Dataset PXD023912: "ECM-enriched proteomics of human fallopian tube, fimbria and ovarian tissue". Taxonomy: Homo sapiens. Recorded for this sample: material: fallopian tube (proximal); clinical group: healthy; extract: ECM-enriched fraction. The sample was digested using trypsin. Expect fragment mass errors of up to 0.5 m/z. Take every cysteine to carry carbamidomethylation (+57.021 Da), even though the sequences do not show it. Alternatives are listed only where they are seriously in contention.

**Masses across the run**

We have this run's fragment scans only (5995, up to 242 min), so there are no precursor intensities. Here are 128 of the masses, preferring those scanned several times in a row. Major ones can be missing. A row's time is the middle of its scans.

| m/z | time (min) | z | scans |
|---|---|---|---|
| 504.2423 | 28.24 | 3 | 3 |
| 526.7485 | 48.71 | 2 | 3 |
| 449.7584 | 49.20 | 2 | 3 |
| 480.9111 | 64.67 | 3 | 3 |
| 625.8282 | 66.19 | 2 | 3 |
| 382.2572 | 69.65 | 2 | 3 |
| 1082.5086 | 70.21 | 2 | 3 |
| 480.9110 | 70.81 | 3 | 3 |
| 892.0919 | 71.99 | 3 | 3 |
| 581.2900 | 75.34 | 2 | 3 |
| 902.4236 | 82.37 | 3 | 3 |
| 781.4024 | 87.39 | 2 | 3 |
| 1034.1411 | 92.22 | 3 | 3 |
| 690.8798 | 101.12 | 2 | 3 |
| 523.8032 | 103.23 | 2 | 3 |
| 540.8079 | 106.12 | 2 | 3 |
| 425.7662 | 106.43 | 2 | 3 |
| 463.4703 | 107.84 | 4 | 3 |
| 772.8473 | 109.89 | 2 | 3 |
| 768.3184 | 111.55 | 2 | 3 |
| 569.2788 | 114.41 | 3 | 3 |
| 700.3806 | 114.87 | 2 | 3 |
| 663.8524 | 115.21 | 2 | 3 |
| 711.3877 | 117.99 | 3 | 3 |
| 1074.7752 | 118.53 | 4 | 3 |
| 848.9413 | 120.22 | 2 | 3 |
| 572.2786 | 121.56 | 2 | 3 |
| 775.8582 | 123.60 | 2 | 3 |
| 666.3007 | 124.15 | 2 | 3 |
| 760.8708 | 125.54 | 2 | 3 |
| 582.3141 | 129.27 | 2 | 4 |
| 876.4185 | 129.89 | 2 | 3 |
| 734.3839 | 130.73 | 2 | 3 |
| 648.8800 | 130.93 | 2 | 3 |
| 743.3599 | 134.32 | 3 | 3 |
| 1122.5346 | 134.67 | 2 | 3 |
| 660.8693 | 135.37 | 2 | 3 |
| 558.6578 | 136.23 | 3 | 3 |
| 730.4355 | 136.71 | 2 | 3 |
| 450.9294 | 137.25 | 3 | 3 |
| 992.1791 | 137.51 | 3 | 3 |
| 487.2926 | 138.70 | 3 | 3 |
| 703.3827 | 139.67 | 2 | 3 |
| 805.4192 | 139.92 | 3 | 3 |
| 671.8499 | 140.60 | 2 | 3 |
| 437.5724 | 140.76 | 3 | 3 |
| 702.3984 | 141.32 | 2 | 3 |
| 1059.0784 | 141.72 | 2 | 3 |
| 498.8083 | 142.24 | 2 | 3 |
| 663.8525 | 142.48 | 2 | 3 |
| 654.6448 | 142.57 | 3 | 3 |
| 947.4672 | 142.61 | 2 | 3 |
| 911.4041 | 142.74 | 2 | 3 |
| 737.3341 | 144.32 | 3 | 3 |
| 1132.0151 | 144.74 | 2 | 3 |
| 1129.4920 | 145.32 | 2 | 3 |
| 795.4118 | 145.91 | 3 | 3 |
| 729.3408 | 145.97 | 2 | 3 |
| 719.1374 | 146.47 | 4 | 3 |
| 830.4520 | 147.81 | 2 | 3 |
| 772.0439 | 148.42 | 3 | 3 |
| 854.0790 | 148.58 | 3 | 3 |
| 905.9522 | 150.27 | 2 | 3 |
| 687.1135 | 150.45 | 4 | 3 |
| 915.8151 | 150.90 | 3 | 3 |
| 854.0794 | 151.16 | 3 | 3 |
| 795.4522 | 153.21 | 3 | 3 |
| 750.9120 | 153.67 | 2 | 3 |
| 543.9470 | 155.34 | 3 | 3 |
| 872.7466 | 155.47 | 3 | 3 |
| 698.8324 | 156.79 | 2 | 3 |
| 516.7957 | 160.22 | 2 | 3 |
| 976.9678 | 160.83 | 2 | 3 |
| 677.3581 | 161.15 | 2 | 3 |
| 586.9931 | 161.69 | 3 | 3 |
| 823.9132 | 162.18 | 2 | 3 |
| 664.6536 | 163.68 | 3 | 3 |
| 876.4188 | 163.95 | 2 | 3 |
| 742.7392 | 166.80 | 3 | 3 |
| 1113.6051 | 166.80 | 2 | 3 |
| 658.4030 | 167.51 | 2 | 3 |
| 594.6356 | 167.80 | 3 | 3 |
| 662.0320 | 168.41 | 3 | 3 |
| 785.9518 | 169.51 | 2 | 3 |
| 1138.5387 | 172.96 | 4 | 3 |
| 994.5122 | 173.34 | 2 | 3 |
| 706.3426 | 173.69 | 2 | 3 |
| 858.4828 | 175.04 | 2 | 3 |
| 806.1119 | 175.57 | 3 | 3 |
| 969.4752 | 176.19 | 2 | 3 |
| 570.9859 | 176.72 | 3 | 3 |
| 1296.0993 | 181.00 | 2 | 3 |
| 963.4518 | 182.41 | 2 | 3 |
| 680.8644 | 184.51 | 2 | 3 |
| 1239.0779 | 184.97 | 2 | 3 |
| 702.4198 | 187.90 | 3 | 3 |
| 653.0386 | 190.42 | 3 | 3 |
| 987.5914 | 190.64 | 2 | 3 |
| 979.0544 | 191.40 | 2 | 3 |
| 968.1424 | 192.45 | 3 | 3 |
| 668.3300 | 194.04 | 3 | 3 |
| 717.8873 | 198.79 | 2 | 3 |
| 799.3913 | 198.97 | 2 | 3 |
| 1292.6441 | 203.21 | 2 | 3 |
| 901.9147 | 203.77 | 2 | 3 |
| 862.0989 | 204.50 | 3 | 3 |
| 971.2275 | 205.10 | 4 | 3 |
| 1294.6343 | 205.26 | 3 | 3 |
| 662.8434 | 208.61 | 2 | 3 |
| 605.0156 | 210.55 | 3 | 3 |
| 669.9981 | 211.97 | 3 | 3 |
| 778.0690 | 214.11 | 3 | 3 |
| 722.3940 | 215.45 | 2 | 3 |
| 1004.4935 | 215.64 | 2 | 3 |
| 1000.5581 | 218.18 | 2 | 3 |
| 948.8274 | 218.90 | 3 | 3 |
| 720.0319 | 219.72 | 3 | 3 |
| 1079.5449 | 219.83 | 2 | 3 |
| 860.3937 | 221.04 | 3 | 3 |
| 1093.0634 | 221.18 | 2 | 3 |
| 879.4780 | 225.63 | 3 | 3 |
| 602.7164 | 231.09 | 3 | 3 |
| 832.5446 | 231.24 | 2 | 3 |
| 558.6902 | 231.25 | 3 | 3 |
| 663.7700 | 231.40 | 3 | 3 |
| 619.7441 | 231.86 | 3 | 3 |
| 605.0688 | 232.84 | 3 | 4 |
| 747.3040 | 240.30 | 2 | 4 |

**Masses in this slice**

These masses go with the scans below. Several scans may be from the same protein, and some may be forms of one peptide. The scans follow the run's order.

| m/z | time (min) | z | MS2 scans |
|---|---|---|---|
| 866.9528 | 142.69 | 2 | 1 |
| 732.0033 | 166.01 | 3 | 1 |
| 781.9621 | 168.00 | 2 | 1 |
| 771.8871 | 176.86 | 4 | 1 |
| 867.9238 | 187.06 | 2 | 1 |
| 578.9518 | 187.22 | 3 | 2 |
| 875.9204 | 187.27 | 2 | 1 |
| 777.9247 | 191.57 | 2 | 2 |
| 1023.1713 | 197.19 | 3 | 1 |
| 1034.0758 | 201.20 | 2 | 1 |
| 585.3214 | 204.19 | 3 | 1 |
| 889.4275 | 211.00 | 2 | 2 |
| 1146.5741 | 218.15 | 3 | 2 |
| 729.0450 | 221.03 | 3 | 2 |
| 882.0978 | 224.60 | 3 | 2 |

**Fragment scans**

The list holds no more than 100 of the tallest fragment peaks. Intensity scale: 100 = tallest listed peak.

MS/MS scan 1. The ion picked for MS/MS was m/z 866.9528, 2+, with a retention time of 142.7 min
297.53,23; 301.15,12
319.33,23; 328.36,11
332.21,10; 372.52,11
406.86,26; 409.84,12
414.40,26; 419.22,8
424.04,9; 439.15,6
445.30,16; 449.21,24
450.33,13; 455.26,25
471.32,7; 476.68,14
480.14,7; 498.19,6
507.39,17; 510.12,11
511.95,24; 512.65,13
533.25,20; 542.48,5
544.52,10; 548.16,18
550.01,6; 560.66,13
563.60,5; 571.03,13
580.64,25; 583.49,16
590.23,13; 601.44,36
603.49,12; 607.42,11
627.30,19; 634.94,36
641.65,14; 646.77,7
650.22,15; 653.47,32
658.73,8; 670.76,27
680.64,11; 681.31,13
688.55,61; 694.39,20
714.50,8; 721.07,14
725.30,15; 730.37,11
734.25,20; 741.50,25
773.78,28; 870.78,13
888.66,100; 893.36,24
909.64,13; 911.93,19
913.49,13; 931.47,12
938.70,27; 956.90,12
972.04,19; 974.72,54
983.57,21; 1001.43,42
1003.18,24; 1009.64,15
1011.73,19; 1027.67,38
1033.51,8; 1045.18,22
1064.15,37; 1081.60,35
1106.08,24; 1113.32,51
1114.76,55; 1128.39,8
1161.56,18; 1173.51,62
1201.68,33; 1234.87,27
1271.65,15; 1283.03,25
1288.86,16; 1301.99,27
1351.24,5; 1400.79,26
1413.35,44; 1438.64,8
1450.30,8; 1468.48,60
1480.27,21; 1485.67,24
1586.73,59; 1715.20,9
Marked peaks: y(3) 319.33, y(4)-H2O 414.40, b(4) 445.30, y(5)-H2O 542.48, y(5) 560.66, y(11)^2+ or b(6)-H2O 601.44, y(6) 688.55, b(7)-H2O 714.50, y(7)-H2O 741.50, y(8) 888.66, b(9) 974.72, y(9) 1001.43, b(10)-H2O 1027.67, y(10) 1114.76, b(11) 1173.51, y(11) 1201.68, y(12) 1288.86, y(13)-NH3 1400.79, b(14) 1485.67, b(15) 1586.73
Peptide: DSLESSLLEAQQLATK (confidence 99%)
From: Ciliary rootlet coiled-coil protein 2 (CROCC2, H7BZ55)

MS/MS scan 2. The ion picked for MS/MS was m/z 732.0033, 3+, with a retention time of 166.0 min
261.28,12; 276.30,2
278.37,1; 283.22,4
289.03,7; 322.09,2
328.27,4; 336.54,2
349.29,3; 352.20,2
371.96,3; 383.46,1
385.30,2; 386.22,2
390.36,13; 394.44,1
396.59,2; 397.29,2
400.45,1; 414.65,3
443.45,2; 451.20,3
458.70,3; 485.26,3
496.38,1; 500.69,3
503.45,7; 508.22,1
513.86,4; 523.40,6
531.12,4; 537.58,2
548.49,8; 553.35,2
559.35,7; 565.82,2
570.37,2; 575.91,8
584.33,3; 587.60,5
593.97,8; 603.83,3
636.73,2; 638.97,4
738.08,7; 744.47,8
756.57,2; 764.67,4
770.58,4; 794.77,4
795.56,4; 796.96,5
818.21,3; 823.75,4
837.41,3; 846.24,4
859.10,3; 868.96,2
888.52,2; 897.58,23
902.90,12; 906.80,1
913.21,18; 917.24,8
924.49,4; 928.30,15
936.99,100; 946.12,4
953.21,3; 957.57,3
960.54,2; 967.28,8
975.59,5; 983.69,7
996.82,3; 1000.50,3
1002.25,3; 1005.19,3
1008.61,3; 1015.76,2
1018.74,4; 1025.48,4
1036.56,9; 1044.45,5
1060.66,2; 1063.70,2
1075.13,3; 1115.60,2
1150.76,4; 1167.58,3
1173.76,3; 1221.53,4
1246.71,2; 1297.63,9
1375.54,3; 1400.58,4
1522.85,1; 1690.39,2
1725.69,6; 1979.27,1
Marked peaks: y(2) 289.03, y(3) 390.36, y(10)^2+ 559.35, y(5)-H2O 584.33, b(15)^2+ 796.96, b(8) 818.21, b(17)^2+ 902.90, y(8)-H2O 913.21, b(9) 917.24, y(9)-H2O 1000.50
Peptide: GDTDGEDQVCVSEISIVTNR (confidence 85%)
From: Aftiphilin (AFTPH, Q6ULP2)

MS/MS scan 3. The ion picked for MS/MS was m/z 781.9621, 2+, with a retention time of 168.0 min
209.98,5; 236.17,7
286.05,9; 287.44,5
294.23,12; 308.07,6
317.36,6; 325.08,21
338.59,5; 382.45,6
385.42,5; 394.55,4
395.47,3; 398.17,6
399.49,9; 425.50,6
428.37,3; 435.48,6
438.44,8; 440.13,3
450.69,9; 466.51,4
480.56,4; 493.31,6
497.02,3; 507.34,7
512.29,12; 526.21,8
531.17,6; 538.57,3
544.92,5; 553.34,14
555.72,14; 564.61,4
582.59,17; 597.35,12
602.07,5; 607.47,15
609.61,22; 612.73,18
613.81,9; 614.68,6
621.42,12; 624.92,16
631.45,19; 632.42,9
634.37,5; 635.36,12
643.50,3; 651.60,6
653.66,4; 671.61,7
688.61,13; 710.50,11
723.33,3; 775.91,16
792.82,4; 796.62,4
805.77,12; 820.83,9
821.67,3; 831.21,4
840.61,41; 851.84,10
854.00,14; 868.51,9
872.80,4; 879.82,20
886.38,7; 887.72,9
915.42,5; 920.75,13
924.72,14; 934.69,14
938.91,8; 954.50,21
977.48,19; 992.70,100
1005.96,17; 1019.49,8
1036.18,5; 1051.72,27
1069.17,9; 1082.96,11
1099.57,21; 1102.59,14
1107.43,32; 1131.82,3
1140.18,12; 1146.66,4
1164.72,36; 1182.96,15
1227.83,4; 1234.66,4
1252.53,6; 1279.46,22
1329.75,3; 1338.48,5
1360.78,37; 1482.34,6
Marked peaks: a(4) 385.42, y(4) 399.49, b(5) or y(5) 512.29, y(6) 609.61, b(8) 840.61, b(9) 954.50, y(10) or b(10) 1051.72, b(11)-H2O 1146.66, b(11) 1164.72, b(13) 1360.78
Peptide: LVAEVSLQNPLPVAL (confidence 90%)
From: Protein-glutamine gamma-glutamyltransferase 2 (TGM2, P21980)

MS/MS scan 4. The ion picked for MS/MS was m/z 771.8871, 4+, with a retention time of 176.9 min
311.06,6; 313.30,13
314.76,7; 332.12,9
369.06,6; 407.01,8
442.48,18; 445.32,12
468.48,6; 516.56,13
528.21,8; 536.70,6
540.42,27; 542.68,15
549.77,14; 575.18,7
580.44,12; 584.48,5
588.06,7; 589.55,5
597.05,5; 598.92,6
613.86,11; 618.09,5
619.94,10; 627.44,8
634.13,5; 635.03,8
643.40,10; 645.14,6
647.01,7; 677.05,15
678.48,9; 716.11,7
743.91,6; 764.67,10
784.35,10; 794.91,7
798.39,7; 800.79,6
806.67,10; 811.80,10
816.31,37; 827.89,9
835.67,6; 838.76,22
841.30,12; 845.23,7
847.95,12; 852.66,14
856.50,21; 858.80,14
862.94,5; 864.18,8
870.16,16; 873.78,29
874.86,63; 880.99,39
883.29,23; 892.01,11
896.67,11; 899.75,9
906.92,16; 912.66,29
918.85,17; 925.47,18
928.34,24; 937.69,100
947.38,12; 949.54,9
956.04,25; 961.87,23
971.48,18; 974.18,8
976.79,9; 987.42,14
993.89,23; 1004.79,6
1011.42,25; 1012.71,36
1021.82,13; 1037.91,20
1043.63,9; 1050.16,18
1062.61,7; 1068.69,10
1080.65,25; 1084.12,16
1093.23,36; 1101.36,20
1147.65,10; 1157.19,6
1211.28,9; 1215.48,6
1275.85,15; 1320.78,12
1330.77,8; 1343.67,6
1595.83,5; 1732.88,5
Marked peaks: b(3) 313.30, y(3) 332.12, y(4) 445.32, a(7) 784.35, y(15)^2+ 816.31, b(15)^2+ 856.50, y(16)^2+ 873.78, b(8) 883.29, b(16)^2+ 892.01, y(17)^2+ 937.69, b(17)^2+ 956.04, y(18)^2+ 993.89, b(9) 1011.42, b(18)-H2O^2+ 1012.71, b(18)^2+ 1021.82, y(19)^2+ 1037.91, y(10) 1043.63, b(19)^2+ 1050.16, y(20)^2+ 1101.36, b(21)^2+ 1157.19, b(24)^2+ 1320.78
Peptide: QALEEQLAQSLQDQEAQMGTLQQALQGK (confidence 90%)
From: Ciliary rootlet coiled-coil protein 2 (CROCC2, H7BZ55)

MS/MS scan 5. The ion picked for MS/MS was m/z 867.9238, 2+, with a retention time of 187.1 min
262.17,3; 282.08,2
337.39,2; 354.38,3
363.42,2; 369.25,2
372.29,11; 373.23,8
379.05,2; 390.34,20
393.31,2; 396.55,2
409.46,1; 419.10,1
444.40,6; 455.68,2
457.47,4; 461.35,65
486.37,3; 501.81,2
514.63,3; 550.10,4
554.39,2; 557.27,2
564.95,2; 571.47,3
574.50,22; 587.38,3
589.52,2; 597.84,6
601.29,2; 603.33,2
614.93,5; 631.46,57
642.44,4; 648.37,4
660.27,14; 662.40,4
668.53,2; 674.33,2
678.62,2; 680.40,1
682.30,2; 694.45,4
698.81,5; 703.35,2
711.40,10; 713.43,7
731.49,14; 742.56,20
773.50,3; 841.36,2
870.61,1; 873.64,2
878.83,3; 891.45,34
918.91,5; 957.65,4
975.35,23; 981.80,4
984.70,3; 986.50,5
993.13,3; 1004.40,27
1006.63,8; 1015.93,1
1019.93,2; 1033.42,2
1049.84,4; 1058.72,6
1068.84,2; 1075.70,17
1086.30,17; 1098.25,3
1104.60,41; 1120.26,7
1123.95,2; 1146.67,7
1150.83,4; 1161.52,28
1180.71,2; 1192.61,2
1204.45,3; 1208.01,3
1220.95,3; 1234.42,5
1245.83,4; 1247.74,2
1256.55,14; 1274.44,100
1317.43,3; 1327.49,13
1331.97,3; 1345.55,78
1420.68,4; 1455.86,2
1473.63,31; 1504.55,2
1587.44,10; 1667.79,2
Marked peaks: y(2) 262.17, y(3)-H2O 372.29, y(3) 390.34, y(4) 461.35, b(6)-H2O 571.47, y(5) 574.50, y(6) 631.46, b(7)-H2O 642.44, b(7) 660.27, b(8)-H2O 713.43, b(8) 731.49, y(7)-H2O 742.56, y(8) 891.45, b(10)-H2O 957.65, b(10) 975.35, y(9)-H2O 986.50, y(9) 1004.40, y(10) 1075.70, b(11)-H2O 1086.30, b(11) 1104.60, y(11) 1146.67, b(12) 1161.52, b(13)-H2O 1256.55, b(13) 1274.44, b(14)-H2O 1327.49, b(14) 1345.55, b(15) 1473.63
Peptide: DSLAAMAALMEGLAQDK (confidence 99%)
From: Ciliary rootlet coiled-coil protein 2 (CROCC2, H7BZ55)

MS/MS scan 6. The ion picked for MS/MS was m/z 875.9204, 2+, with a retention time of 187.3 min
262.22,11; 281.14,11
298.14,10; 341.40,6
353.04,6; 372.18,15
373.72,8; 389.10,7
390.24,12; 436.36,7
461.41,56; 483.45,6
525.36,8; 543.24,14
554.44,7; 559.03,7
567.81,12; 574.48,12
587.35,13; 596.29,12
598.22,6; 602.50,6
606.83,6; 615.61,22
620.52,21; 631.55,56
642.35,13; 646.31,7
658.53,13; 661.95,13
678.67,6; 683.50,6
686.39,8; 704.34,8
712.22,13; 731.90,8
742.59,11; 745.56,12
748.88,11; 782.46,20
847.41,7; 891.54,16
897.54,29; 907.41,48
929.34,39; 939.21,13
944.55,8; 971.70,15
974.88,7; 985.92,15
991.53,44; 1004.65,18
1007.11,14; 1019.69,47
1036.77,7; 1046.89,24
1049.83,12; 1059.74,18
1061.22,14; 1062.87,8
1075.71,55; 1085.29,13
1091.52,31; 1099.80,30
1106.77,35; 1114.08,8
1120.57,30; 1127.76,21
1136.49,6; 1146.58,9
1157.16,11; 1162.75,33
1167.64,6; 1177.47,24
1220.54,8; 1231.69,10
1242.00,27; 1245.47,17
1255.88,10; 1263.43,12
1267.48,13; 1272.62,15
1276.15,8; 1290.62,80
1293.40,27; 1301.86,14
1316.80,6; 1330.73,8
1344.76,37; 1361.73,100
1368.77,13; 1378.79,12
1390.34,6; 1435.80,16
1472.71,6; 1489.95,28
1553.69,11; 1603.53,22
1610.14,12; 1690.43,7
Against scan 5, this peptide measures about 15.99 Da heavier. Shared peaks include that scan's y(3), y(4), y(5), y(6), y(8), y(9), y(10) and y(11). Moved by the same mass: that scan's b(10) to 991.53, b(11) to 1120.57, b(12) to 1177.47, b(13) to 1290.62, b(14) to 1361.73.
Marked peaks: y(2) 262.22, b(3)-H2O 298.14, y(3)-H2O 372.18, y(3) 390.24, y(4) 461.41, y(5) 574.48, b(6)-H2O 587.35, y(6) 631.55, b(7)-H2O 658.53, y(8) 891.54, b(10) 991.53, y(9) 1004.65, y(10) 1075.71, b(11) 1120.57, y(11) 1146.58, b(12) 1177.47, b(13)-H2O 1272.62, b(13) 1290.62, b(14) 1361.73, y(14) 1435.80, b(15)-NH3 1472.71, b(15) 1489.95
Peptide: DSLAAM[Oxidation]AALMEGLAQDK (confidence 95%)
From: Ciliary rootlet coiled-coil protein 2 (CROCC2, H7BZ55)

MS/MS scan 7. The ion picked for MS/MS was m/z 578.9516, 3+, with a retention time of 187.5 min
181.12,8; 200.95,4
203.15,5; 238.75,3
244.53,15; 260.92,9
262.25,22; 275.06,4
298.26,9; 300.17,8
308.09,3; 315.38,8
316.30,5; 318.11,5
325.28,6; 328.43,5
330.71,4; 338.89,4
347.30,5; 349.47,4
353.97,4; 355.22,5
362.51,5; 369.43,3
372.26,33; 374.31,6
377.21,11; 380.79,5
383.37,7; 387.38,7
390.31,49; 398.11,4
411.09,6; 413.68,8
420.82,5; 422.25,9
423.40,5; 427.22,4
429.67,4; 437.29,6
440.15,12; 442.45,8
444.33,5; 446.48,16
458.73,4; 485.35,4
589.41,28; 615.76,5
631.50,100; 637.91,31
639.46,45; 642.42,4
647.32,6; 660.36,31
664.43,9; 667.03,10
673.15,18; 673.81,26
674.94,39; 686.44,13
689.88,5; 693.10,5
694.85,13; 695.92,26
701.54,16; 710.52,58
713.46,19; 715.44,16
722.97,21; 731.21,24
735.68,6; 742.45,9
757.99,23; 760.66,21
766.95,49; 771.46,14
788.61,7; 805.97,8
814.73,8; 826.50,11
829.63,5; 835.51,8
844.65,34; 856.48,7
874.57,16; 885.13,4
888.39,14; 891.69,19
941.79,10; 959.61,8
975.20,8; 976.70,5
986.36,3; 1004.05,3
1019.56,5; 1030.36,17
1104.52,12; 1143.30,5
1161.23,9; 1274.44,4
The same neutral mass as scan 5, at another charge and at about the same time. Shared peaks include scan 5's b(7), b(11), y(2), y(3), y(6) and y(8).
Marked peaks: b(2) 203.15, y(2) 262.25, b(3)-H2O 298.26, b(4) 387.38, y(3) 390.31, y(4)-NH3 444.33, y(8)^2+ 446.48, b(6) 589.41, y(6) 631.50, b(13)^2+ 637.91, y(12)^2+ 639.46, b(7)-H2O 642.42, b(7) 660.36, b(14)-H2O^2+ 664.43, b(14)^2+ 673.81, y(13)^2+ 674.94, y(14)-H2O^2+ 701.54, y(14)^2+ 710.52, b(8)-H2O 713.46, y(7)-H2O 742.45, y(7) 760.66, y(15)^2+ 766.95, b(9)-H2O 826.50, b(9) 844.65, y(8)-NH3 874.57, y(8) 891.69, b(11) 1104.52
Peptide: DSLAAMAALMEGLAQDK (confidence 99%)
From: Ciliary rootlet coiled-coil protein 2 (CROCC2, H7BZ55)

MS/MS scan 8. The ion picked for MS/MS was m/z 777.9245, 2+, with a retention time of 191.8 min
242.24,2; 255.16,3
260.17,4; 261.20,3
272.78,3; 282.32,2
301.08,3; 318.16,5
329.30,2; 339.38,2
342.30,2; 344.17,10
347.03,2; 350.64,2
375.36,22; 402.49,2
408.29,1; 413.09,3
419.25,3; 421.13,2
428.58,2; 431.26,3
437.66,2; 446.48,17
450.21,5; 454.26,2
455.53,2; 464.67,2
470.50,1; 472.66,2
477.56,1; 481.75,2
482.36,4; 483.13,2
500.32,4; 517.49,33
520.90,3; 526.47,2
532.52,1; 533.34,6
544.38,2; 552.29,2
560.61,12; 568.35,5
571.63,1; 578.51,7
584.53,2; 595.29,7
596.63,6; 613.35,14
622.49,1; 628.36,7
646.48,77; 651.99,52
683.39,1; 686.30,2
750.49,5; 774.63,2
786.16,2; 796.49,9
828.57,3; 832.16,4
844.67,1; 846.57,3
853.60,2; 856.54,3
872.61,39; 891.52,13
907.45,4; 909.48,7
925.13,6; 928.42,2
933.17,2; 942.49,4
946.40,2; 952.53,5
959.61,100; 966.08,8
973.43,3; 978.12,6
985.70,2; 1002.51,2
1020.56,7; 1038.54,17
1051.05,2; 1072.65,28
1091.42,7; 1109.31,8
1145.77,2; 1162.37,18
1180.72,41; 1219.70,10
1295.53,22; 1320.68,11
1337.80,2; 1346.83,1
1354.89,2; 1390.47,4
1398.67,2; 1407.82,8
Marked peaks: y(2)-H2O 242.24, y(2) 260.17, b(3)-H2O 318.16, y(3) 375.36, y(4) 446.48, y(5)-NH3 500.32, y(5) 517.49, a(5) 568.35, y(6)-H2O 628.36, y(6) 646.48, y(12)-H2O^2+ 651.99, b(7) 796.49, y(8) 872.61, b(8)-H2O 891.52, b(8) 909.48, y(9)-NH3 942.49, y(9) 959.61, b(9)-H2O 1020.56, b(9) 1038.54, y(10) 1072.65, b(11) 1180.72, y(11) 1219.70, b(12) 1295.53, y(12) 1320.68, y(13) 1407.82
Peptide: FSTFLSLLEAADLK (confidence 99%)
From: Periostin (POSTN, Q15063)

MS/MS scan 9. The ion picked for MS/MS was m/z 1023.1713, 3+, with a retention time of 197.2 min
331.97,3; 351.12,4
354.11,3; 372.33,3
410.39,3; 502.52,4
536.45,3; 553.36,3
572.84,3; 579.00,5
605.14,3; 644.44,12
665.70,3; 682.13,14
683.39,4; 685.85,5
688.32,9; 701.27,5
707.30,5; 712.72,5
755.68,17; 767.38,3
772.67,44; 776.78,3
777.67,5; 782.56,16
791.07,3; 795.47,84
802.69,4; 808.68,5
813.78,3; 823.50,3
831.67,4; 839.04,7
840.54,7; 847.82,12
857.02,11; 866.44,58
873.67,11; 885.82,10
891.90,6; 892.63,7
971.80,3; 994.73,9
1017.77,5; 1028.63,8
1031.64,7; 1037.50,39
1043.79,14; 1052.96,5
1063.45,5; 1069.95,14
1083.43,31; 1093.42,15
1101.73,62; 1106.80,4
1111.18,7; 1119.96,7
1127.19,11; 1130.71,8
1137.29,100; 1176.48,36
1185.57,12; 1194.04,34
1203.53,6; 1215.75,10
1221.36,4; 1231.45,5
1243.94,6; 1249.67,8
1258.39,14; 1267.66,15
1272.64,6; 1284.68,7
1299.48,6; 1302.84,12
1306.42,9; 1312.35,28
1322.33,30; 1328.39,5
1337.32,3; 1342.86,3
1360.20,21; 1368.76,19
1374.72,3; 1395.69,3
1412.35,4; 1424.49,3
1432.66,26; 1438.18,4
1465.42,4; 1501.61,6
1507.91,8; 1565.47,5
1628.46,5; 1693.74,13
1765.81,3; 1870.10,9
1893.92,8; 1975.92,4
Against scan 4, this peptide measures about 17.03 Da lighter. Shared peaks include that scan's y(10), y(16)^2+, y(19)^2+ and y(20)^2+. Moved by the same mass, divided by the ion's charge: that scan's b(8) to 866.44, b(15)^2+ to 847.82, b(24)^2+ to 1312.35.
Marked peaks: y(6) 644.44, b(6) 682.13, y(7) 772.67, b(7) 795.47, b(15)^2+ 847.82, b(8) 866.44, y(16)^2+ 873.67, y(8) 885.82, y(19)-H2O^2+ 1028.63, y(19)^2+ 1037.50, y(10) 1043.79, b(20)-H2O^2+ 1083.43, y(20)^2+ 1101.73, y(21)^2+ 1137.29, y(22)^2+ 1194.04, b(23)-H2O^2+ 1267.66, y(12)-H2O 1284.68, y(12) 1302.84, b(24)^2+ 1312.35, y(24)^2+ 1322.33, b(25)^2+ 1368.76, b(26)^2+ 1432.66, b(16) 1765.81, b(17) 1893.92
Peptide: [Gln->pyro-Glu]-QALEEQLAQSLQDQEAQMGTLQQALQGK (confidence 99%)
From: Ciliary rootlet coiled-coil protein 2 (CROCC2, H7BZ55)

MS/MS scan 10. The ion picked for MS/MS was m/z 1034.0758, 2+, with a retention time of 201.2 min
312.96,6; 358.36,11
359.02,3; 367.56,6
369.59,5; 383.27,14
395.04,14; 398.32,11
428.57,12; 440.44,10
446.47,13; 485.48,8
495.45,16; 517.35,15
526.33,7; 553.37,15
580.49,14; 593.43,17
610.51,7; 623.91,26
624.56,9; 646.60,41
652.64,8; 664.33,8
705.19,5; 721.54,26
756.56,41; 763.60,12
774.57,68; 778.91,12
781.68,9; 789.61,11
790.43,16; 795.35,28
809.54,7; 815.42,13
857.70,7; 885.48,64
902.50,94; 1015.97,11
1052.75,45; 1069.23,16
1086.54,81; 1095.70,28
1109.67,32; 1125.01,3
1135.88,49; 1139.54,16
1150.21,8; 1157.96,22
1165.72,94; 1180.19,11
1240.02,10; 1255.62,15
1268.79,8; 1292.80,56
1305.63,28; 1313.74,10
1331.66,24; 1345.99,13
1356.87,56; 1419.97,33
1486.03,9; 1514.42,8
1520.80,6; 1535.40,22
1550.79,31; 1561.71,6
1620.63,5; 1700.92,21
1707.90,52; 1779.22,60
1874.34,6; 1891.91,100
Marked peaks: y(4) 446.47, y(5) 517.35, y(6) 646.60, y(7)-H2O 756.56, y(7) 774.57, y(8) 902.50, b(10) 1052.75, y(10) 1086.54, y(11) 1157.96, b(11) 1165.72, y(12)-NH3 1268.79, y(13) 1356.87, y(14) 1486.03, b(14) 1550.79
Peptide: LLILEEAQAALQQEASALR (confidence 99%)
From: Ciliary rootlet coiled-coil protein 2 (CROCC2, H7BZ55)

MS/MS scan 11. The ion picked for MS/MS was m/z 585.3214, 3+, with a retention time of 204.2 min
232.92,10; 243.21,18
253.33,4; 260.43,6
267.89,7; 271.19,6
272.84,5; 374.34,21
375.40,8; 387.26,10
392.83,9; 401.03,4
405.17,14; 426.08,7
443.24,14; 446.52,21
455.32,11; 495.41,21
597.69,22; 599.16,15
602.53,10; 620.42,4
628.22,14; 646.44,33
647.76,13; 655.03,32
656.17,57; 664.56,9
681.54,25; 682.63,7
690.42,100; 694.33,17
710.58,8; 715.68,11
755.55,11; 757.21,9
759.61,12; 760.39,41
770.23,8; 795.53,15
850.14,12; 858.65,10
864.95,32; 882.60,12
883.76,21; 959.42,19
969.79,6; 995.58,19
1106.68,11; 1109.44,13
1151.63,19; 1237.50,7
Compared with scan 8, the neutral mass is about 199.11 Da heavier. The peaks in common include that scan's y(2), y(4) and y(6). Moved by the same mass: that scan's b(7) to 995.58 (b(8) here), b(9) to 1237.50 (b(10) here).
Marked peaks: y(2)-NH3 243.21, y(2) 260.43, y(4) 446.52, y(6) 646.44, b(11)^2+ 655.03, b(12)-H2O^2+ 681.54, b(12)^2+ 690.42, y(7) 759.61, b(6) 795.53, b(7) 882.60, b(8) 995.58, b(10) 1237.50
Peptide: [Carbamyl]-RFSTFLSLLEAADLK (confidence 85%)
From: Periostin (POSTN, Q15063)

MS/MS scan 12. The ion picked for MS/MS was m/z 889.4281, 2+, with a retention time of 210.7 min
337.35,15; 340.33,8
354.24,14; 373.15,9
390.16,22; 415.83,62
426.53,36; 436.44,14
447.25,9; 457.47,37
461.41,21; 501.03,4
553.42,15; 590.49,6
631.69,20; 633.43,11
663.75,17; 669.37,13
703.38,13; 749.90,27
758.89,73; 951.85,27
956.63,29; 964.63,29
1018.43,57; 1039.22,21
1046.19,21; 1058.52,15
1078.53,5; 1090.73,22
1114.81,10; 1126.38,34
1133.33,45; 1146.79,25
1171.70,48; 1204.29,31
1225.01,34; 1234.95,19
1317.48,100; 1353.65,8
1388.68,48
Compared with scan 5, this peptide measures about 43.01 Da heavier. The peaks in common include that scan's y(3), y(4) and y(11). Moved by the same mass: scan 5's b(7) to 703.38, b(10) to 1018.43, b(12) to 1204.29, b(13) to 1317.48, b(14) to 1388.68.
Marked peaks: y(3)-NH3 373.15, y(3) 390.16, y(4) 461.41, b(5) 501.03, b(7) 703.38, b(10) 1018.43, y(10)-NH3 1058.52, y(11) 1146.79, b(12) 1204.29, b(13) 1317.48, b(14) 1388.68
Peptide: [Carbamyl]-DSLAAMAALMEGLAQDK (confidence 85%)
From: Ciliary rootlet coiled-coil protein 2 (CROCC2, H7BZ55)

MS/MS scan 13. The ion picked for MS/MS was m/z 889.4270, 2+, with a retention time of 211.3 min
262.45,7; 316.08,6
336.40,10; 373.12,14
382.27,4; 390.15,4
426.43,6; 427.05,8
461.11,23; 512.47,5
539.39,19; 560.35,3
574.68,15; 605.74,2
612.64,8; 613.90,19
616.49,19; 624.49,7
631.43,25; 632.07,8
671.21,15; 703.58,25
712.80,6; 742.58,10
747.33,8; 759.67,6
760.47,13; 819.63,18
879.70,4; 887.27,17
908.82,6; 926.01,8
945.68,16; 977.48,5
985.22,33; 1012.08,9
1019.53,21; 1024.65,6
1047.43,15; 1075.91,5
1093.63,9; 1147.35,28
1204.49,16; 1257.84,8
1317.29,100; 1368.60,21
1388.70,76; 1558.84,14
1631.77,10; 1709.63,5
Same precursor as scan 12. Recurring here: scan 12's b(7), b(12), b(13), b(14), y(3) and y(4).
Marked peaks: y(3)-NH3 373.12, y(3) 390.15, y(4) 461.11, y(6) 631.43, b(6) 632.07, b(7) 703.58, y(7) 760.47, b(9) 887.27, b(11) 1147.35, b(12) 1204.49, b(13) 1317.29, b(14) 1388.70, b(16) 1631.77
Peptide: [Carbamyl]-DSLAAMAALMEGLAQDK (confidence 90%)
From: Ciliary rootlet coiled-coil protein 2 (CROCC2, H7BZ55)

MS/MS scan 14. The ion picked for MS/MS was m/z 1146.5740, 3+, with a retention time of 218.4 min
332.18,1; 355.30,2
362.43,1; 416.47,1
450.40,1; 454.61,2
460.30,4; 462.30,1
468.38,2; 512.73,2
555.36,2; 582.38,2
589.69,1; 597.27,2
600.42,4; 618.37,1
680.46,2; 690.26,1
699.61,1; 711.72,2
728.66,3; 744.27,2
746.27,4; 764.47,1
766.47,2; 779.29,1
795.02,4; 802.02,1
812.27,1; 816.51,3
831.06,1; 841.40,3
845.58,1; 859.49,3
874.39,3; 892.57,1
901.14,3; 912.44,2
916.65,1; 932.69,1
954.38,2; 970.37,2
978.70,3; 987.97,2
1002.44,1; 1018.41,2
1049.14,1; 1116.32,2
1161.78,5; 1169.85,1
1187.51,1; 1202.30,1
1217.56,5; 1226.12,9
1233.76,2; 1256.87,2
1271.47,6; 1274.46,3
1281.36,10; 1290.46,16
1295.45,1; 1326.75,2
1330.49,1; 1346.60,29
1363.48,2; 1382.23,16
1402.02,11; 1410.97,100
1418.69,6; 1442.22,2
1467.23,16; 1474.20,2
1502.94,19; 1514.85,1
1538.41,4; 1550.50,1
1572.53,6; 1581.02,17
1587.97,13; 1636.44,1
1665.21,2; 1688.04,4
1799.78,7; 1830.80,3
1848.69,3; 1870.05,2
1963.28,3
Marked peaks: b(6)-H2O 600.42, b(8) 746.27, y(13)^2+ 766.47, y(14)^2+ 795.02, b(9)-H2O 841.40, b(9) 859.49, y(16)^2+ 901.14, b(10)-NH3 970.37, y(27)^3+ 978.70, y(21)^2+ 1161.78, y(22)^2+ 1226.12, b(24)^2+ 1256.87, y(11) 1271.47, b(13) 1274.46, y(23)-H2O^2+ 1281.36, y(23)^2+ 1290.46, y(24)^2+ 1346.60, y(25)^2+ 1382.23, y(26)-H2O^2+ or y(26)-NH3^2+ 1402.02, y(26)^2+ 1410.97, y(12) 1418.69, y(27)^2+ 1467.23, y(28)^2+ 1502.94, y(29)^2+ 1538.41, y(15) 1688.04
Peptide: FQSAAIGALQEASEAYLVGLFEDTNLCAIHAK (confidence 99%)
From: Histone H3.3 (H3-3A, P84243)

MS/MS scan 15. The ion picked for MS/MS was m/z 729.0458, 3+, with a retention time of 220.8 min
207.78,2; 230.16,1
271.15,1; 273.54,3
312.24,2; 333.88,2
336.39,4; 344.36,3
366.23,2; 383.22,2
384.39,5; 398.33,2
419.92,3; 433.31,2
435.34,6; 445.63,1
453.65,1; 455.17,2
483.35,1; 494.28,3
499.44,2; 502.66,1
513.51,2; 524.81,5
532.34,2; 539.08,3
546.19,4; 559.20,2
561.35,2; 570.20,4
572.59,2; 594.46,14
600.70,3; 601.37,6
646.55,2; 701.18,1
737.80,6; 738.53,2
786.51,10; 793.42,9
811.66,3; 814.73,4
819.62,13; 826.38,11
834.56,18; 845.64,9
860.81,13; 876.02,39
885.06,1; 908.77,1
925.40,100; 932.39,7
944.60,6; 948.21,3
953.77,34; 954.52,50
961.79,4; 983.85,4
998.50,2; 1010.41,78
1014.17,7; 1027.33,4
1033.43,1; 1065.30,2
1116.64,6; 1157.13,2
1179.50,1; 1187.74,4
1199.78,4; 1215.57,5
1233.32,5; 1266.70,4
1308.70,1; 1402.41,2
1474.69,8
Marked peaks: y(3) 336.39, y(4) 435.34, b(10)^2+ 494.28, b(12)^2+ 594.46, b(6)-NH3 601.37, b(16)^2+ 819.62, b(17)^2+ 876.02, b(18)^2+ 925.40, b(19)^2+ 953.77, b(20)^2+ 1010.41, b(11) 1116.64, b(12) 1187.74, b(15) 1474.69
Peptide: FQSAAIGALQEASEAYLVGLF (confidence 90%)
From: Histone H3.3 (H3-3A, P84243)

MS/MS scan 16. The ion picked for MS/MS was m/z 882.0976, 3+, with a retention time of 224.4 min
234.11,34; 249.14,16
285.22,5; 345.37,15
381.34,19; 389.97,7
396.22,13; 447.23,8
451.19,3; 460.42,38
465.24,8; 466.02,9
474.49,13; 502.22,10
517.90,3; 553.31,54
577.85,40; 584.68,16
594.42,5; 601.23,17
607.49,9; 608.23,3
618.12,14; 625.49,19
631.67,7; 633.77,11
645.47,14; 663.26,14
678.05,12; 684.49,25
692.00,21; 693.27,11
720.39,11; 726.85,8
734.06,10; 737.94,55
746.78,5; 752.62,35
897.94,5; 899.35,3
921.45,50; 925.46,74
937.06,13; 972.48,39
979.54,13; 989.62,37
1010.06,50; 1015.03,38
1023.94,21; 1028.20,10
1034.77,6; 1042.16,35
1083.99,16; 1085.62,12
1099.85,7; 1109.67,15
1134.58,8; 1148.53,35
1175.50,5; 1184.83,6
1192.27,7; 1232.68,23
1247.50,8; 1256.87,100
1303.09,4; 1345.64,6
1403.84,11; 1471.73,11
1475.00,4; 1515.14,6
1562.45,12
Marked peaks: y(2) 234.11, b(12)^2+ 594.42, b(6)-NH3 601.23, y(5)-NH3 608.23, b(6) 618.12, y(5) 625.49, b(14)-H2O^2+ 693.27, y(6)-H2O or y(13)-H2O^2+ 720.39, b(15)^2+ 737.94, b(18)^2+ 925.46, b(21)^2+ 1083.99, b(22)^2+ 1148.53, b(24)^2+ 1256.87, b(14) 1403.84
Peptide: FQSAAIGALQEASEAYLVGLFEDTN (confidence 80%)
From: Histone H3.3 (H3-3A, P84243), if the peptide is right

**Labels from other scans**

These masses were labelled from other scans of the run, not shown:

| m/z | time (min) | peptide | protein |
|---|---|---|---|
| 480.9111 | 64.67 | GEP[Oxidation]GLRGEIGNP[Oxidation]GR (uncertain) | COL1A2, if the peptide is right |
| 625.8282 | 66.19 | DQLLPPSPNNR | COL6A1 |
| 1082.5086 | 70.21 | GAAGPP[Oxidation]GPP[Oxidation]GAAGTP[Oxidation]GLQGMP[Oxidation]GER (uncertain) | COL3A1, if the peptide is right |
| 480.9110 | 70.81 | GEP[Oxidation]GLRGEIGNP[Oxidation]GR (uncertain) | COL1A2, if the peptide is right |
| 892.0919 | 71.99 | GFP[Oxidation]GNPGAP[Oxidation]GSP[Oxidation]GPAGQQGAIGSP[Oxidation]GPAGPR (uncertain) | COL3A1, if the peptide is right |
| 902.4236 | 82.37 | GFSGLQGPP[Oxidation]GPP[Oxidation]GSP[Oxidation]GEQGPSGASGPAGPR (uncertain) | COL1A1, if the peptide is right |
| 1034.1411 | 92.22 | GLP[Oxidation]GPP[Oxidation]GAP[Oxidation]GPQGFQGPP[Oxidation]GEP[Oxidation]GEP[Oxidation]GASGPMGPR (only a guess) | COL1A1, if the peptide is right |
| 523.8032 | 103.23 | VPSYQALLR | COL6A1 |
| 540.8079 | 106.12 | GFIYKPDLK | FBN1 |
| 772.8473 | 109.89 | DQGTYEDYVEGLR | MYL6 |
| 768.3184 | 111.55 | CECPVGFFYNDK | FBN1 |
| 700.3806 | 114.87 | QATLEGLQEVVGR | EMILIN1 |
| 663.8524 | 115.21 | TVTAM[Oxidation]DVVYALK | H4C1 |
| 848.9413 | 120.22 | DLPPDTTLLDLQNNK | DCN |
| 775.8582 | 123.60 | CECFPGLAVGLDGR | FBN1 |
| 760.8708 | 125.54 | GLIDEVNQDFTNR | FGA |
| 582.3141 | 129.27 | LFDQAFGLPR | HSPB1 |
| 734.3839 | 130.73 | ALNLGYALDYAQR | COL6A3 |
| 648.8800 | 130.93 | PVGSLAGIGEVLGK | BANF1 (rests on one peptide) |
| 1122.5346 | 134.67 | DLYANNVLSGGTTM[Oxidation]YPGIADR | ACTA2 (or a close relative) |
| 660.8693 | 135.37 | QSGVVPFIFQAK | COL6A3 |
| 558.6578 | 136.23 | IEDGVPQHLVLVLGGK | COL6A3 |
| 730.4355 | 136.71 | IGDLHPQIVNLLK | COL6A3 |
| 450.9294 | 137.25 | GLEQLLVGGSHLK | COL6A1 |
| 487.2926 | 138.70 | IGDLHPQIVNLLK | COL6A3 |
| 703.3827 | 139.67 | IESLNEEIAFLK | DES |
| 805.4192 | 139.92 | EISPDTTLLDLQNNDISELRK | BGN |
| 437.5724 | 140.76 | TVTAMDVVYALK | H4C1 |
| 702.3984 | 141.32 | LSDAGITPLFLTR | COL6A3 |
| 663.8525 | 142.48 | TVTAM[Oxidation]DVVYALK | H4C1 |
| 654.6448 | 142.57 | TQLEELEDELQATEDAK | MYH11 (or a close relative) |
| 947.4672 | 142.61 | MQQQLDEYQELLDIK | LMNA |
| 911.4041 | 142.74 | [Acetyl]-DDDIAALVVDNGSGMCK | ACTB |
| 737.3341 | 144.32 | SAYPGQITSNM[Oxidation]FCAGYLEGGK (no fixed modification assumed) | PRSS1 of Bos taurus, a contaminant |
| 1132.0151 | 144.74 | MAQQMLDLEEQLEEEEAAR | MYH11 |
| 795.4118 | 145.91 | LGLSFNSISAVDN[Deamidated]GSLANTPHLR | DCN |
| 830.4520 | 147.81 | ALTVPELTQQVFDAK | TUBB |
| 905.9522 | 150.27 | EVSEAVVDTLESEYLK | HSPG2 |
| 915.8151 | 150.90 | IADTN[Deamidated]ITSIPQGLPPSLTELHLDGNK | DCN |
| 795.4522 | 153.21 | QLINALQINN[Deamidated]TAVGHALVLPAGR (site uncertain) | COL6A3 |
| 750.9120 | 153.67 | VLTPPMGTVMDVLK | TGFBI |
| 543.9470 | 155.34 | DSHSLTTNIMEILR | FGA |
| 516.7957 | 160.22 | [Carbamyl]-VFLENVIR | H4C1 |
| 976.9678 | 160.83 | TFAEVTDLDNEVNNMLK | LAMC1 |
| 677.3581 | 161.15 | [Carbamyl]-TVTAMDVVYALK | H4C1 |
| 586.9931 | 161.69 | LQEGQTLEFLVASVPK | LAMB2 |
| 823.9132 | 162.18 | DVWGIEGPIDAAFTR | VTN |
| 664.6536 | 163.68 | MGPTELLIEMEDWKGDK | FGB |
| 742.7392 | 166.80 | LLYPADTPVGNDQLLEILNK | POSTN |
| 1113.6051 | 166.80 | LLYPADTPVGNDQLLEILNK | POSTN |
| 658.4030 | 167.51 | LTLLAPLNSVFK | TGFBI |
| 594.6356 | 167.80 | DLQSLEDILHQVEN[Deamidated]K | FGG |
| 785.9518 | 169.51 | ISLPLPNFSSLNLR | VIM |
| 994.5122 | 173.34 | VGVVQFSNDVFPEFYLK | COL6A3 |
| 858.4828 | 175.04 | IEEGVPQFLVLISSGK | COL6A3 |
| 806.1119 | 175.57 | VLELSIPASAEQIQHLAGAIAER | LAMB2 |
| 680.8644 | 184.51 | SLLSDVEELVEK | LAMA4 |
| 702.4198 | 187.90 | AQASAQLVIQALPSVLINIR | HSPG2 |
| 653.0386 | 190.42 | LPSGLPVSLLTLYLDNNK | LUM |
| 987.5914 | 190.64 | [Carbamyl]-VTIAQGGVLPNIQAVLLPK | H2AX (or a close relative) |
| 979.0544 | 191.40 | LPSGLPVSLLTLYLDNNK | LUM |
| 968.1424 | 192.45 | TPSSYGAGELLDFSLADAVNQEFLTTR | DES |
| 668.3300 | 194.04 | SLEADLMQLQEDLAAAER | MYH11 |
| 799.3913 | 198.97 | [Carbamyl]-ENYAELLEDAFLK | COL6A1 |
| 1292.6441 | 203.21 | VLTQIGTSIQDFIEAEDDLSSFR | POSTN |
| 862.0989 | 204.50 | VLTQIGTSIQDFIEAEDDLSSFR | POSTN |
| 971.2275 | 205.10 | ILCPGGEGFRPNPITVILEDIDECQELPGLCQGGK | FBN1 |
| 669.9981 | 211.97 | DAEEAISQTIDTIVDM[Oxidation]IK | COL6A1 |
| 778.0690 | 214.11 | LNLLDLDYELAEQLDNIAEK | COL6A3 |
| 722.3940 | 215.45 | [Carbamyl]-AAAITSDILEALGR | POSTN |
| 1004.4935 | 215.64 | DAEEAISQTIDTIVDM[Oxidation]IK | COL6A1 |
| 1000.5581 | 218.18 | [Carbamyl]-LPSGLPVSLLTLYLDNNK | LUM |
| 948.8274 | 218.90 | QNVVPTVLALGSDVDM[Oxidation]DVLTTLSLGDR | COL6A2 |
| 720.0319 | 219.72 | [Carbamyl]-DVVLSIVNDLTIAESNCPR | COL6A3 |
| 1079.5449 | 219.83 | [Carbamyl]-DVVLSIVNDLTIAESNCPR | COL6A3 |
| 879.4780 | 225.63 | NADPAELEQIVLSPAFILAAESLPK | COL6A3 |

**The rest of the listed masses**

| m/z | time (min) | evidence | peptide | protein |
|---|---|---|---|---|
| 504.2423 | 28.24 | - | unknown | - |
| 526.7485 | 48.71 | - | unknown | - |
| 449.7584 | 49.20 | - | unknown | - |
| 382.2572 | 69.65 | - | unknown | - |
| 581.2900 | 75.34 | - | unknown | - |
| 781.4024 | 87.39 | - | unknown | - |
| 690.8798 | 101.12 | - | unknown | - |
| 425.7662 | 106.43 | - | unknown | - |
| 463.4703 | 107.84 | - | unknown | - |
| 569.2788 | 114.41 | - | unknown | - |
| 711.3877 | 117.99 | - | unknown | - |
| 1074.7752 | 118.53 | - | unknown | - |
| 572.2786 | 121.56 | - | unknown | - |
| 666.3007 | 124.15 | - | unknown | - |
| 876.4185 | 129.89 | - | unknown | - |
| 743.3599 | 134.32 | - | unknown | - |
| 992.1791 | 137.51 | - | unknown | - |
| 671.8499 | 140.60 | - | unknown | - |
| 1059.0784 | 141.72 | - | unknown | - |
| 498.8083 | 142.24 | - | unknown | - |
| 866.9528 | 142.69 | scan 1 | DSLESSLLEAQQLATK | CROCC2 |
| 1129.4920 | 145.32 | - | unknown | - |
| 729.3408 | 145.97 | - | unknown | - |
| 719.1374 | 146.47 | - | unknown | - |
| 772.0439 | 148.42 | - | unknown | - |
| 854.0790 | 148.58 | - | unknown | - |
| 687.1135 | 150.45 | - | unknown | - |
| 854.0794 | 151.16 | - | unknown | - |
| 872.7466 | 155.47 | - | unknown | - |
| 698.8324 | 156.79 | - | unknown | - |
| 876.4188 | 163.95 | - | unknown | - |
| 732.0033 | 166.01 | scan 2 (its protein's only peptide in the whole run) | GDTDGEDQVCVSEISIVTNR | AFTPH (rests on one peptide) |
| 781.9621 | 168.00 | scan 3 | LVAEVSLQNPLPVAL | TGM2 |
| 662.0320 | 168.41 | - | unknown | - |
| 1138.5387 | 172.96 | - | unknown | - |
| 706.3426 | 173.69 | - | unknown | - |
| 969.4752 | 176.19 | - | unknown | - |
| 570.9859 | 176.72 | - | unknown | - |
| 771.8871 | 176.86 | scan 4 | QALEEQLAQSLQDQEAQMGTLQQALQGK | CROCC2 |
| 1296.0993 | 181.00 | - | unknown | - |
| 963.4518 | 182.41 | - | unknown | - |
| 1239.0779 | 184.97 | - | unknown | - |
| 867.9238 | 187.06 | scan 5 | DSLAAMAALMEGLAQDK | CROCC2 |
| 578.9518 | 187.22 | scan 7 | DSLAAMAALMEGLAQDK | CROCC2 |
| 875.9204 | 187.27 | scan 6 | DSLAAM[Oxidation]AALMEGLAQDK | CROCC2 |
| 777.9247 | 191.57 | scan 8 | FSTFLSLLEAADLK | POSTN |
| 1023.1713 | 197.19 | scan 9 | [Gln->pyro-Glu]-QALEEQLAQSLQDQEAQMGTLQQALQGK | CROCC2 |
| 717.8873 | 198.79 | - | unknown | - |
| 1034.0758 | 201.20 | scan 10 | LLILEEAQAALQQEASALR | CROCC2 |
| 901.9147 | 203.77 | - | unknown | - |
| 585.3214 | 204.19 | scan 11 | [Carbamyl]-RFSTFLSLLEAADLK | POSTN |
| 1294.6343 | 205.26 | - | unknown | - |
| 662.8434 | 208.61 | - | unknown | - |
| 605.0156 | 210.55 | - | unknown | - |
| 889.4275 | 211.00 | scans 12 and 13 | [Carbamyl]-DSLAAMAALMEGLAQDK | CROCC2 |
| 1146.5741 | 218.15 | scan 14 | FQSAAIGALQEASEAYLVGLFEDTNLCAIHAK | H3-3A |
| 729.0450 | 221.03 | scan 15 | FQSAAIGALQEASEAYLVGLF | H3-3A |
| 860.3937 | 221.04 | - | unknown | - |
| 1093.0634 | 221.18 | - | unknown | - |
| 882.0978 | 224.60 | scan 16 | FQSAAIGALQEASEAYLVGLFEDTN (uncertain) | H3-3A, if the peptide is right |
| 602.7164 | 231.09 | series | probably a PEG-type polymer or detergent, one of a series with steps of C2H4O | - |
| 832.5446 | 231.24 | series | probably a PEG-type polymer or detergent, one of a series with steps of C2H4O | - |
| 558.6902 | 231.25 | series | probably a PEG-type polymer or detergent, one of a series with steps of C2H4O | - |
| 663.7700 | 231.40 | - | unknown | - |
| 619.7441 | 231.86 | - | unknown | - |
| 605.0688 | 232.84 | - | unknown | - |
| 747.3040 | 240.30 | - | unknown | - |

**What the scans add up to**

- Scans 1, 4, 5, 6, 7, 9, 10, 12 and 13: 4 peptides of Ciliary rootlet coiled-coil protein 2 (CROCC2, H7BZ55). These scans cover residues 621-637, 729-756, 792-807 and 1114-1132 of its 1653 residues.
- Scans 8 and 11: 2 peptides of Periostin (POSTN, Q15063). These scans cover residues 508-522 of its 836 residues.
- Scans 14 and 15: 2 peptides of Histone H3.3 (H3-3A, P84243). These scans cover residues 85-116 of its 136 residues. Scan 16 may belong here too.